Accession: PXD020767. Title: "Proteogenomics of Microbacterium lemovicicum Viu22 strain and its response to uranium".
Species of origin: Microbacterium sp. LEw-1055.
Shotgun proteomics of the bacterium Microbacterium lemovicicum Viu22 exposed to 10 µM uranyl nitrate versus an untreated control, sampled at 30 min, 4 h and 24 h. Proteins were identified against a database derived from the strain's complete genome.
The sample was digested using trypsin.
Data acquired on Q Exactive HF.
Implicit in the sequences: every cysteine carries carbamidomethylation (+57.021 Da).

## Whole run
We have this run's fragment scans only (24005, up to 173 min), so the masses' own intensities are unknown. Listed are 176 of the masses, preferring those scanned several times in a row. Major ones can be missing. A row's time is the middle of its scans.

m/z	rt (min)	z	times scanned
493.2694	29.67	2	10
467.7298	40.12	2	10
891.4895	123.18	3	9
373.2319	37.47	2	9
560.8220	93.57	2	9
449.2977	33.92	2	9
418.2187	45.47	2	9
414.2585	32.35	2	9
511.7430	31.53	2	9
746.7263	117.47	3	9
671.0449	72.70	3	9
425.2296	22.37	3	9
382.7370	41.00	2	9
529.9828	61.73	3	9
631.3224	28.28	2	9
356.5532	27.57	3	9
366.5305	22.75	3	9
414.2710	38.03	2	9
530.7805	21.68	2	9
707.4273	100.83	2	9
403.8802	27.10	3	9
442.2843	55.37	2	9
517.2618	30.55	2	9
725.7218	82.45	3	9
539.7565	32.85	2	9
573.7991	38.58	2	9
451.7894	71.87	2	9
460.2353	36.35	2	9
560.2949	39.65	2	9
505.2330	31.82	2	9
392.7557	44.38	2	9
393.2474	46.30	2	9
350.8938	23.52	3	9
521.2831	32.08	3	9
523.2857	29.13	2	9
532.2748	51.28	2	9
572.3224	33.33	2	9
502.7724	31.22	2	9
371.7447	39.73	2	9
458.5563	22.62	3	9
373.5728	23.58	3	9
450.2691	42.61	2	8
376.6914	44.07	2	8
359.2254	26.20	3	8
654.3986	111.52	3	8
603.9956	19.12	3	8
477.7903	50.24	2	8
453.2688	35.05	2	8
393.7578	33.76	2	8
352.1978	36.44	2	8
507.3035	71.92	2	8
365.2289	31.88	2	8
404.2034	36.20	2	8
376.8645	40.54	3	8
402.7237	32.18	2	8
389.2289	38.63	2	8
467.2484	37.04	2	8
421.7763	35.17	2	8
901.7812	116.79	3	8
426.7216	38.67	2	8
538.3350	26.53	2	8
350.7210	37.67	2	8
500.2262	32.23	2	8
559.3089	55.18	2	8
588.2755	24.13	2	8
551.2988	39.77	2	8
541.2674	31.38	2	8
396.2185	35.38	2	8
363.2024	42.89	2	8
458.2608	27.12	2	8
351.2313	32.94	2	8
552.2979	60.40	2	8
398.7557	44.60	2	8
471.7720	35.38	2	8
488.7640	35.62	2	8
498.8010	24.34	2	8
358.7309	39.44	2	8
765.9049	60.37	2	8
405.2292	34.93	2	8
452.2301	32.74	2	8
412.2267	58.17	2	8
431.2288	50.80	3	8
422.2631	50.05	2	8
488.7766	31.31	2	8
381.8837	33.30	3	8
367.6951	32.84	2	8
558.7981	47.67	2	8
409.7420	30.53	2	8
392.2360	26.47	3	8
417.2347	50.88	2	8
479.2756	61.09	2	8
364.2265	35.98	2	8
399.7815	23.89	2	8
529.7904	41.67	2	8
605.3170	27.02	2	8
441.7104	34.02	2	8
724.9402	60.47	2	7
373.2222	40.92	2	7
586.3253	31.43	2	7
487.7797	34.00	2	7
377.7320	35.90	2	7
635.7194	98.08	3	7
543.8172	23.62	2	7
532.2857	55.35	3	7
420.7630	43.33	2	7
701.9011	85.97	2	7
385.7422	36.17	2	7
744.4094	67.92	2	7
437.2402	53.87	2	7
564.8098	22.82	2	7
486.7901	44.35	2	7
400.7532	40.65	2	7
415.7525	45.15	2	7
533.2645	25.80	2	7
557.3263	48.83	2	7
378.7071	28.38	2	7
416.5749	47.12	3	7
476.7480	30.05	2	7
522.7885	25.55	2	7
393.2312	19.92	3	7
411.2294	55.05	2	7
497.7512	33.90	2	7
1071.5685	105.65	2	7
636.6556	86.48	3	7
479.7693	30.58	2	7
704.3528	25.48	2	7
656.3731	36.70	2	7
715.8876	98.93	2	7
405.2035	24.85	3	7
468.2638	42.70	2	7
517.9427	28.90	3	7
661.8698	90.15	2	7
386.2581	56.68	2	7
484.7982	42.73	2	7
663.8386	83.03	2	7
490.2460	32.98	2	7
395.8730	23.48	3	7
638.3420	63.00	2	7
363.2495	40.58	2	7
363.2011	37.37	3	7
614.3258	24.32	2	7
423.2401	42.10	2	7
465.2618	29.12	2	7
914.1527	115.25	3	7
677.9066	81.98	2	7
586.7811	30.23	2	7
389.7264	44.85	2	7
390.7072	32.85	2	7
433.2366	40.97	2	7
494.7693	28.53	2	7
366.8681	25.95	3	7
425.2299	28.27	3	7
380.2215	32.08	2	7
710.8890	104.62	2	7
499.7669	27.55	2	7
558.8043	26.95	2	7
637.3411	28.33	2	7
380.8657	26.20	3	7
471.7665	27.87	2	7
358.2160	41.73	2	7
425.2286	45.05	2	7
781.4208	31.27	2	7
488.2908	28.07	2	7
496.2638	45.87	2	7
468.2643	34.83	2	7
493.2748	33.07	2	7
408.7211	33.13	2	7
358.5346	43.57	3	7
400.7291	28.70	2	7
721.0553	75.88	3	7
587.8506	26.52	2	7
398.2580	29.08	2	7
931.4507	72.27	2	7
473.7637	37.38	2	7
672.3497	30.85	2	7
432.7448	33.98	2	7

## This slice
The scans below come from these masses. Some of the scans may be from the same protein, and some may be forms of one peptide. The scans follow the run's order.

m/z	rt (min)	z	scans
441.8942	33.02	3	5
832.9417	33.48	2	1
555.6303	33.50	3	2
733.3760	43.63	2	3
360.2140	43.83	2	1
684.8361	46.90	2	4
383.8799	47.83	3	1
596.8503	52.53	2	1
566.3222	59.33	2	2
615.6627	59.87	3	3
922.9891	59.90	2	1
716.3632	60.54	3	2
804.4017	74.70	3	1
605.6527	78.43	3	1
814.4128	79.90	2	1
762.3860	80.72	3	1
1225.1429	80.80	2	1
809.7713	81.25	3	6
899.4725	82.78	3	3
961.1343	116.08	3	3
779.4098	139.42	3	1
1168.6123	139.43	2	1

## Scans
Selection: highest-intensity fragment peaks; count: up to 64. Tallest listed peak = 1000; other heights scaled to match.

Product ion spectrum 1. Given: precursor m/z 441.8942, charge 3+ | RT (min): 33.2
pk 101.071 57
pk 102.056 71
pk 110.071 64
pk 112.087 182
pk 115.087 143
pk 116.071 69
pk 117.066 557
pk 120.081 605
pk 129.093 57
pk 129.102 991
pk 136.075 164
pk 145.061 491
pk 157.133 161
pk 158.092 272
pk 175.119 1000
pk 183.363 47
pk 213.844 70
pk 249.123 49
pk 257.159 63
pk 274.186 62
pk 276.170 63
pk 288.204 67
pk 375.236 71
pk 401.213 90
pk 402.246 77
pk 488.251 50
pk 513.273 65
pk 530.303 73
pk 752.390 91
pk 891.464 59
Marked peaks: y1 = 175.119, y2 = 274.186, y3 = 375.236, y6 = 752.390, b2 = 145.061, y1-NH3 = 158.092, y2-NH3 = 257.159, y7-NH3 = 891.464, a2 = 117.066, internal TF = 249.123, imm(E) = 102.056, imm(R-NH3) = 112.087, imm(F) = 120.081
Proposed peptide: SGDGVRETFTVR
Confidence: fairly high, 90%

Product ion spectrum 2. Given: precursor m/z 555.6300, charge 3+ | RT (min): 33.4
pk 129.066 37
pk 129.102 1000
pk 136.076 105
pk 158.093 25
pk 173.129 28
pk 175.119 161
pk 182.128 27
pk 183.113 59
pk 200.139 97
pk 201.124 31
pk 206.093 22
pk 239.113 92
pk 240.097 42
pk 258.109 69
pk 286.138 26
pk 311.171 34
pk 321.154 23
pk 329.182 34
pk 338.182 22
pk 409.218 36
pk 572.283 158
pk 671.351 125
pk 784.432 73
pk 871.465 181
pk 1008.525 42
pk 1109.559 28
Marked peaks: y1 = 175.119, y2 = 338.182, y3 = 409.218, y4 = 572.283, y5 = 671.351, y6 = 784.432, y7 = 871.465, y8 = 1008.525, b2 = 200.139, b3 = 329.182, y1-NH3 = 158.093, y2-NH3 = 321.154, b2-H2O = 182.128, b2-NH3 = 183.113, b3-H2O = 311.171, internal VT-CO = 173.129, internal VT = 201.124, internal TH = 239.113, internal EQ-H2O = 240.097, internal EQ = 258.109, imm(Y) = 136.076
Proposed peptide: AKEQVTHSLVYAYR
Confidence: high, 99%

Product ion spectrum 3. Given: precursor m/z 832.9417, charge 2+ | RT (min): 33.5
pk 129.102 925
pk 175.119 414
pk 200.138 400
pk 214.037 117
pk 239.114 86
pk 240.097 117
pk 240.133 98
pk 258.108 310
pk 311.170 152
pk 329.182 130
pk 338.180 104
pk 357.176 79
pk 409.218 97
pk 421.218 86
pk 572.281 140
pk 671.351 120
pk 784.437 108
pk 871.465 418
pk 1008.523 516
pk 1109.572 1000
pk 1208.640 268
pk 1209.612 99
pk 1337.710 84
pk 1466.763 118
The same neutral mass as scan 2, in a different charge state and at about the same time. Recurring here: scan 2's y1, y2, y3, y4, y5, y6, y7 and y8.
Marked peaks: y1 = 175.119, y2 = 338.180, y3 = 409.218, y4 = 572.281, y5 = 671.351, y6 = 784.437, y7 = 871.465, y8 = 1008.523, y9 = 1109.572, y10 = 1208.640, b2 = 200.138, b3 = 329.182, b3-H2O = 311.170, internal TH = 239.114, internal EQ-H2O = 240.097, internal EQ = 258.108, internal EQV = 357.176
Proposed peptide: AKEQVTHSLVYAYR
Confidence: high, 99%

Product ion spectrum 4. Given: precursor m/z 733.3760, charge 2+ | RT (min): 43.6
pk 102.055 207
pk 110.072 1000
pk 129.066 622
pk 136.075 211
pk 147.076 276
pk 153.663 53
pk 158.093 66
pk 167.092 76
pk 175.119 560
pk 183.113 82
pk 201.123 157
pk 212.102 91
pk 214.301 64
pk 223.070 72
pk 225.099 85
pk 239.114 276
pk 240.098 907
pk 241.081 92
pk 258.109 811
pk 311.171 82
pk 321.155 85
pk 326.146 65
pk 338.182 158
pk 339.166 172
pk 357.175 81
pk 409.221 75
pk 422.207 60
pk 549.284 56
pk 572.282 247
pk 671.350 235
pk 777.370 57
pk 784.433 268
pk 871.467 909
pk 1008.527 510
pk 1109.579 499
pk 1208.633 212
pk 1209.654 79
Against scan 2, this peptide measures about 199.13 Da lighter. The peaks in common include scan 2's y1, y2, y3, y4, y5, y6, y7 and y8.
Marked peaks: y1 = 175.119, y2 = 338.182, y3 = 409.221, y4 = 572.282, y5 = 671.350, y6 = 784.433, y7 = 871.467, y8 = 1008.527, y9 = 1109.579, y10 = 1208.633, b2 = 258.109, b3 = 357.175, y1-NH3 = 158.093, y2-NH3 = 321.155, b2-H2O = 240.098, b2-NH3 = 241.081, b3-H2O = 339.166, a1 = 102.055, internal VT-H2O = 183.113, internal VT = 201.123, internal HS = 225.099, internal TH = 239.114, internal THS = 326.146, imm(H) = 110.072, imm(Y) = 136.075
Proposed peptide: EQVTHSLVYAYR
Confidence: high, 99%

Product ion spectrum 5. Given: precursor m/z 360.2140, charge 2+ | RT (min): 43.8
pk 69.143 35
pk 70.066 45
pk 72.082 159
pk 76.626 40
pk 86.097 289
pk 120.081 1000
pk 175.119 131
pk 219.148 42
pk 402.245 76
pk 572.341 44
Marked peaks: y1 = 175.119, y4 = 402.245, y6 = 572.341, imm(V) = 72.082, imm(L/I) = 86.097, imm(F) = 120.081
Proposed peptide: FGLGAVR
Confidence: fairly high, 95%

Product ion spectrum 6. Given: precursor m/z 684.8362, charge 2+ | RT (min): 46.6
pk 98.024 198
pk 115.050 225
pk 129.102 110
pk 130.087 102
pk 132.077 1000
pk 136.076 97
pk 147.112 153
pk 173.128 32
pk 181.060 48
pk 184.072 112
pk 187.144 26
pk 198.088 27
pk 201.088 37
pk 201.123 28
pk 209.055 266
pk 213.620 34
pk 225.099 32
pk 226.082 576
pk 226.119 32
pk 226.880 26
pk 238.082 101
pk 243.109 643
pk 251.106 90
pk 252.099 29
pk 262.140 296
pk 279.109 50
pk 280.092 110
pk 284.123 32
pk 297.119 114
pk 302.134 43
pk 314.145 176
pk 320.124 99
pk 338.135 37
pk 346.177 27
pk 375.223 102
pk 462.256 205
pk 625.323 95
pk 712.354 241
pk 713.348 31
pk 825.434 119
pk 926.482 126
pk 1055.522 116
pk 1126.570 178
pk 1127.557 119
Marked peaks: y1 = 147.112, y2 = 262.140, y3 = 375.223, y4 = 462.256, y5 = 625.323, y6 = 712.354, y7 = 825.434, y8 = 926.482, y9 = 1055.522, y10 = 1126.570, b2 = 243.109, b3 = 314.145, y1-H2O = 129.102, y1-NH3 = 130.087, b2-H2O = 225.099, b2-NH3 = 226.082, b3-NH3 = 297.119, internal LS-CO = 173.128, internal AE = 201.088, internal LS = 201.123, internal AET-H2O = 284.123, internal AET = 302.134, internal SYS-H2O = 320.124, internal SYS = 338.135, imm(Y) = 136.076
Proposed peptide: NQAETLSYSIDK
Confidence: high, 99%

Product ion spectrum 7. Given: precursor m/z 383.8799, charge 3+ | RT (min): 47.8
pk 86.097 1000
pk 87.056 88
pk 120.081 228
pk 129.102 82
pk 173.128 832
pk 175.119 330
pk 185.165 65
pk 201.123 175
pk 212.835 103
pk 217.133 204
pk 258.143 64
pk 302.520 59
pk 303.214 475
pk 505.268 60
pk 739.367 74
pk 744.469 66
Marked peaks: y1 = 175.119, y2 = 303.214, y4 = 505.268, y6 = 739.367, b2 = 201.123, a2 = 173.128, imm(L/I) = 86.097, imm(F) = 120.081
Proposed peptide: SLIPFSSDKR
Confidence: high, 99%

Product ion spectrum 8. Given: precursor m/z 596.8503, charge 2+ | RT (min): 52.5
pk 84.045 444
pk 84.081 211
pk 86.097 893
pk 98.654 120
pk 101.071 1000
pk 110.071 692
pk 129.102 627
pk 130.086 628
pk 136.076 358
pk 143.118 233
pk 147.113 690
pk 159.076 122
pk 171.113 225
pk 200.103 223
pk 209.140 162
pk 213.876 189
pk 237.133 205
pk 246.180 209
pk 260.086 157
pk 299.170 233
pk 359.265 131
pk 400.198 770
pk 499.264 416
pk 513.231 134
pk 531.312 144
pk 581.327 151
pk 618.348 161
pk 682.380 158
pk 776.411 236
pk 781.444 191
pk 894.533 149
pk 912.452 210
Marked peaks: y1 = 147.113, y5 = 581.327, y6 = 682.380, y7 = 781.444, y8 = 894.533, b2 = 171.113, b3 = 299.170, y1-H2O = 129.102, y1-NH3 = 130.086, a2 = 143.118, imm(Q-NH3) = 84.045, imm(K-NH3) = 84.081, imm(L/I) = 86.097, imm(Q) = 101.071, imm(Y) = 136.076
Proposed peptide: VAQIVTYGTIK
Confidence: high, 99%
Likely co-fragmented peptide: YVHVIADGGVGTSGDIVK (3+), giving y2 = 246.180, y3 = 359.265, b3 = 400.198, b4 = 499.264, y5 = 531.312, y6 = 618.348, y8 = 776.411, b9 = 912.452

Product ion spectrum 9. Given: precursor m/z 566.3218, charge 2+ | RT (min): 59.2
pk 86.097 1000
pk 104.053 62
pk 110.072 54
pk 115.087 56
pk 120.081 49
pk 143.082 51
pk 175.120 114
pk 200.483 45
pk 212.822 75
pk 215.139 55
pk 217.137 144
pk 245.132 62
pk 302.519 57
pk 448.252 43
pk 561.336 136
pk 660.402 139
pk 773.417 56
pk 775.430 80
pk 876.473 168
Marked peaks: y1 = 175.120, y4 = 448.252, y5 = 561.336, y6 = 660.402, y7 = 775.430, y8 = 876.473, b2 = 143.082, a2 = 115.087, internal IT = 215.139, imm(L/I) = 86.097
Proposed peptide: AAITDVITTAR
Confidence: high, 99%

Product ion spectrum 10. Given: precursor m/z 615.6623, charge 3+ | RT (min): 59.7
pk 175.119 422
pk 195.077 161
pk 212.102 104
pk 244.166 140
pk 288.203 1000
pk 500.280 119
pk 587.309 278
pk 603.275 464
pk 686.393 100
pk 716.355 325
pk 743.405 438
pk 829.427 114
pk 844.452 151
Marked peaks: y1 = 175.119, y2 = 288.203, y4 = 500.280, y5 = 587.309, y6 = 686.393, y7 = 743.405, y8 = 844.452, b5 = 603.275, b6 = 716.355, b7 = 829.427
Proposed peptide: TRSEEILTATGVSPDLR
Confidence: high, 99%

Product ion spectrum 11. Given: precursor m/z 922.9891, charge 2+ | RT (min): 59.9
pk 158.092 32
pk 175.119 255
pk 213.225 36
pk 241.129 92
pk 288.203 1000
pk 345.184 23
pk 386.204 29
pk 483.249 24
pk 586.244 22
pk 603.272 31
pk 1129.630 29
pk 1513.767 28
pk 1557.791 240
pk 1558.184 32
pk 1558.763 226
The same neutral mass as scan 10, at another charge and at about the same time. Recurring here: scan 10's b5, y1 and y2.
Marked peaks: y1 = 175.119, y2 = 288.203, y11 = 1129.630, b3 = 345.184, b5 = 603.272, b15 = 1557.791, y1-NH3 = 158.092, y3-NH3 = 386.204, y4-NH3 = 483.249, b2-NH3 = 241.129, b5-NH3 = 586.244
Proposed peptide: TRSEEILTATGVSPDLR
Confidence: fairly high, 90%

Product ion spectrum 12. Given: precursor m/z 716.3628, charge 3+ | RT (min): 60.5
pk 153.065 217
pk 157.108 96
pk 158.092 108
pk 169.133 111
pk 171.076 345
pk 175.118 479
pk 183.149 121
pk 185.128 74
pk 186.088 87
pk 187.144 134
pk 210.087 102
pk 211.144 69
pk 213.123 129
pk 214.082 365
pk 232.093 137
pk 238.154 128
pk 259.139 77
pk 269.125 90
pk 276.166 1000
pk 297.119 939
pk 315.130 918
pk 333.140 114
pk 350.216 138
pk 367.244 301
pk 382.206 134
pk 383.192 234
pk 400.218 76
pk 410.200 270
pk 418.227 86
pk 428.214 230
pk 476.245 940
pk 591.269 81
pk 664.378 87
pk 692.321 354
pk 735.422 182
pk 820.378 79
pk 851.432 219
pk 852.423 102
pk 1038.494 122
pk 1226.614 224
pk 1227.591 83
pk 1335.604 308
Marked peaks: y1 = 175.118, y2 = 276.166, y4 = 476.245, y5 = 591.269, y6 = 692.321, y7 = 820.378, y9 = 1038.494, y12 = 1335.604, y15++ = 851.432, b3 = 232.093, b4 = 333.140, y1-H2O = 157.108, y1-NH3 = 158.092, y2-NH3 = 259.139, b3-H2O = 214.082, b4-H2O = 315.130, b5-H2O = 428.214, internal IP-CO = 183.149, internal IP = 211.144, internal PLR = 367.244, internal PLRPAE = 664.378
Proposed peptide: SGSTIPLRPAEAFQTDAETR
Confidence: high, 99%

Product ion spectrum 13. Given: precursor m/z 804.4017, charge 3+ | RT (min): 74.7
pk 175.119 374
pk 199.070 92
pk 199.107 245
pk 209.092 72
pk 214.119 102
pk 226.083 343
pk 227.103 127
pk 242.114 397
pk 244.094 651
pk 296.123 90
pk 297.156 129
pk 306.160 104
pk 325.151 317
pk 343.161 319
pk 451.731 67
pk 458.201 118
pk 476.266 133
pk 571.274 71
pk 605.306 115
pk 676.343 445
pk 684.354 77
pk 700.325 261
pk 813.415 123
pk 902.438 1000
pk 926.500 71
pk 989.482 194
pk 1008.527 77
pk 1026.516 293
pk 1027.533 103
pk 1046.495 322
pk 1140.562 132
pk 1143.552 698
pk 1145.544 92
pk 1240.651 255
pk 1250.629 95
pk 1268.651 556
Marked peaks: y1 = 175.119, y2 = 306.160, y4 = 476.266, y5 = 605.306, y6 = 676.343, y8 = 902.438, y8++ = 451.731, y9 = 989.482, y10 = 1046.495, y11 = 1143.552, b2 = 244.094, b3 = 343.161, b9 = 1026.516, b11 = 1268.651, b2-H2O = 226.083, b3-H2O = 325.151, b9-H2O = 1008.527, b11-H2O = 1250.629, a11 = 1240.651, internal EP-CO = 199.107, internal EP-H2O = 209.092, internal NV = 214.119, internal EP = 227.103, internal PGS = 242.114, internal GRED = 458.201
Proposed peptide: ENVLLGREDLEPGSPEAEAVMR
Confidence: high, 99%

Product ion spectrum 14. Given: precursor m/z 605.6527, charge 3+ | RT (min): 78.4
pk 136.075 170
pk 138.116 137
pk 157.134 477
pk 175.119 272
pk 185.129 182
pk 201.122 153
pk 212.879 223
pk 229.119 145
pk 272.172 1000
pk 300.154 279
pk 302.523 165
Marked peaks: y1 = 175.119, y2 = 272.172, b2 = 185.129, b3 = 300.154, a2 = 157.134, internal LD-CO = 201.122, internal LD = 229.119
Proposed peptide: ALDILFQADVRGDEPR
Confidence: fairly high, 90%

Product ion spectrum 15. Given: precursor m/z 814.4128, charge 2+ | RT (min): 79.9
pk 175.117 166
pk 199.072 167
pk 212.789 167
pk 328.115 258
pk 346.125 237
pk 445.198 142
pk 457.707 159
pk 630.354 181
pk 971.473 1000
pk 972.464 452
Marked peaks: y1 = 175.117, y6 = 630.354, y9 = 971.473, b3 = 346.125, b4 = 445.198, b2-H2O = 199.072, b3-H2O = 328.115
Proposed peptide: DTEVLVPEDGADLVR
Confidence: fairly high, 90%

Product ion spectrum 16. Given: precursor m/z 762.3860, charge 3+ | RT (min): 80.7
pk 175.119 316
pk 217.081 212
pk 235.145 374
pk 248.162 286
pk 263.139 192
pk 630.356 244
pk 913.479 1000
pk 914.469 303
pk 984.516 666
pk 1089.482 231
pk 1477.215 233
Marked peaks: y1 = 175.119, y6 = 630.356, y9 = 913.479, y10 = 984.516, b2 = 263.139, b11 = 1089.482, a2 = 235.145
Proposed peptide: VYLGGPDDGSQIVAPADAEIAAR
Confidence: fairly high, 90%

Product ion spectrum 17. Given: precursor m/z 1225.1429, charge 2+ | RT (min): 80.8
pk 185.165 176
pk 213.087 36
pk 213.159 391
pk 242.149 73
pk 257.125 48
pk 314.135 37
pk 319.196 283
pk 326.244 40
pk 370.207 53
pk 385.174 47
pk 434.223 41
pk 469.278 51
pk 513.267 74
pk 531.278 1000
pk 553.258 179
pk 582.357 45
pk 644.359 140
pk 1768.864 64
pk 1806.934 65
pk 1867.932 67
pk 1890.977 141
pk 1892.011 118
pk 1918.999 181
Marked peaks: y3 = 319.196, y4 = 434.223, y5 = 531.278, y6 = 644.359, y17 = 1768.864, y18 = 1867.932, b2 = 213.159, b3 = 326.244, b5 = 582.357, b18 = 1918.999, y5-H2O = 513.267, a2 = 185.165, internal PD = 213.087, internal IQ = 242.149, internal QQ = 257.125, internal PDT = 314.135, internal IQQ = 370.207, internal PDTA = 385.174, internal VIQQ = 469.278
Proposed peptide: IVIQQVEAEQTTSSGLVIPDTAK plus a sodium ion in place of a proton (+21.982 Da), site not determined
Confidence: low, 40%

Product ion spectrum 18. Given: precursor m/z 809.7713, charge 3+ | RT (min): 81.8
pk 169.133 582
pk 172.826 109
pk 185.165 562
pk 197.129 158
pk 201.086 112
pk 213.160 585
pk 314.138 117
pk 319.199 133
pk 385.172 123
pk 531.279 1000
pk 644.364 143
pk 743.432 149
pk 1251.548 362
Marked peaks: y3 = 319.199, y5 = 531.279, y6 = 644.364, y7 = 743.432, b2 = 213.160, a2 = 185.165, internal EA = 201.086, internal PDT = 314.138, internal PDTA = 385.172
Proposed peptide: IVIQQVEAEQTTSSGLVIPDTAK
Confidence: low, 60%

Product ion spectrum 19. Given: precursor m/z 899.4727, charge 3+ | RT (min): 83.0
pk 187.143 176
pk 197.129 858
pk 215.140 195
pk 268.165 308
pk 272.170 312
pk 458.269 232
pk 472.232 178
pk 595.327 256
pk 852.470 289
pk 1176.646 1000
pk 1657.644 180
Marked peaks: y2 = 272.170, y4 = 458.269, y5 = 595.327, y8 = 852.470, y12 = 1176.646, b2 = 215.140, b5 = 472.232, b2-H2O = 197.129, b3-H2O = 268.165, a2 = 187.143
Proposed peptide: LTAADFQGTSISLTNPGGIGTVHSVPR
Confidence: low, 45%
Lower-ranked matches: LTAADFQGTTVSLTNPGGIGTVHSVPR (low, 45%)
The evidence is split between these peptides.

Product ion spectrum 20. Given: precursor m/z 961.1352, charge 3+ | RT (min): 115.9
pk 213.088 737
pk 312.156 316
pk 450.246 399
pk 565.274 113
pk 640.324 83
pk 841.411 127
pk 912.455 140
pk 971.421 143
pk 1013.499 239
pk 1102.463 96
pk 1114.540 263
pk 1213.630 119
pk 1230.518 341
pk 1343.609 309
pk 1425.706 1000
Marked peaks: y3 = 450.246, y4 = 565.274, y6 = 841.411, y7 = 912.455, y8 = 1013.499, y9 = 1114.540, y10 = 1213.630, y12 = 1425.706, b6 = 640.324, b9 = 971.421, b10 = 1102.463, b11 = 1230.518, b12 = 1343.609, b6-NH3++ = 312.156, internal PD = 213.088
Proposed peptide: GFANIHESDMQLIPDVTTAYLDQFR
Confidence: high, 99%

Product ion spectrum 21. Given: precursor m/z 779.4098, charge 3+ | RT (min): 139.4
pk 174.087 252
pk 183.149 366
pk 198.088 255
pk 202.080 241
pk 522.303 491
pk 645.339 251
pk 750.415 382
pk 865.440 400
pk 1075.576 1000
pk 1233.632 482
Marked peaks: y4 = 522.303, y6 = 750.415, y7 = 865.440, y9 = 1075.576, y11 = 1233.632, b2 = 202.080, a2 = 174.087
Proposed peptide: NSFDLIVNTVSAPLDLDAYLR
Confidence: fairly high, 90%

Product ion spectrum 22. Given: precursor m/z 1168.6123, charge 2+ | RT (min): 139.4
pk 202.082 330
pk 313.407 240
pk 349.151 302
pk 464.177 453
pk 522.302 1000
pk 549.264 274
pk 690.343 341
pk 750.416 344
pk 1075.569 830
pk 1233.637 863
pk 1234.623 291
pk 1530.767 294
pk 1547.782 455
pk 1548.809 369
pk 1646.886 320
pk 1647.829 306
The same neutral mass as scan 21, at another charge and at about the same time. Shared peaks include scan 21's b2, y4, y6, y9 and y11.
Marked peaks: y4 = 522.302, y6 = 750.416, y9 = 1075.569, y11 = 1233.637, y14 = 1547.782, y15 = 1646.886, b2 = 202.082, b3 = 349.151, b4 = 464.177, b6 = 690.343, y14-NH3 = 1530.767
Proposed peptide: NSFDLIVNTVSAPLDLDAYLR
Confidence: fairly high, 90%

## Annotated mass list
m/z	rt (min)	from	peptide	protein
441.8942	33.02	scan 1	SGDGVRETFTVR	-
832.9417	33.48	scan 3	AKEQVTHSLVYAYR	rplT
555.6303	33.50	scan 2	AKEQVTHSLVYAYR	rplT
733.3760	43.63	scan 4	EQVTHSLVYAYR	rplT
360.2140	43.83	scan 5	FGLGAVR	DNA polymerase III subunit alpha (A0A2T7WYB5)
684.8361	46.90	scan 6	NQAETLSYSIDK	-
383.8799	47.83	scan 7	SLIPFSSDKR	-
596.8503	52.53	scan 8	VAQIVTYGTIK	DNA polymerase III subunit alpha (A0A2T7WYB5)
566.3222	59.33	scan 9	AAITDVITTAR	-
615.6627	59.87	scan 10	TRSEEILTATGVSPDLR	-
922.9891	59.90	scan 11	TRSEEILTATGVSPDLR	-
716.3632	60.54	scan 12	SGSTIPLRPAEAFQTDAETR	-
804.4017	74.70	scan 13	ENVLLGREDLEPGSPEAEAVMR	-
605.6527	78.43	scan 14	ALDILFQADVRGDEPR	-
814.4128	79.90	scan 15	DTEVLVPEDGADLVR	-
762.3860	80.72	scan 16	VYLGGPDDGSQIVAPADAEIAAR	-
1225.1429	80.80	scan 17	IVIQQVEAEQTTSSGLVIPDTAK with a sodium ion in place of a proton (+21.982 Da); the site is not settled (only a guess)	-
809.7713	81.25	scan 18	IVIQQVEAEQTTSSGLVIPDTAK (uncertain)	-
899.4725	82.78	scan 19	LTAADFQGTSISLTNPGGIGTVHSVPR (only a guess)	-
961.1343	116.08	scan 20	GFANIHESDMQLIPDVTTAYLDQFR	-
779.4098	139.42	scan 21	NSFDLIVNTVSAPLDLDAYLR	-
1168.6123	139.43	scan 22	NSFDLIVNTVSAPLDLDAYLR	-

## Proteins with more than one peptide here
- Scans 2, 3 and 4: 2 peptides of Large ribosomal subunit protein bL20 (rplT, A0A147F3R0, Microbacterium testaceum). These scans cover residues 35-48 of its 127 residues.
- Scans 5 and 8: 2 peptides of DNA polymerase III subunit alpha (DC432_02430, A0A2T7WYB5, Microbacterium testaceum). These scans cover residues 440-450 and 850-856 of its 1170 residues.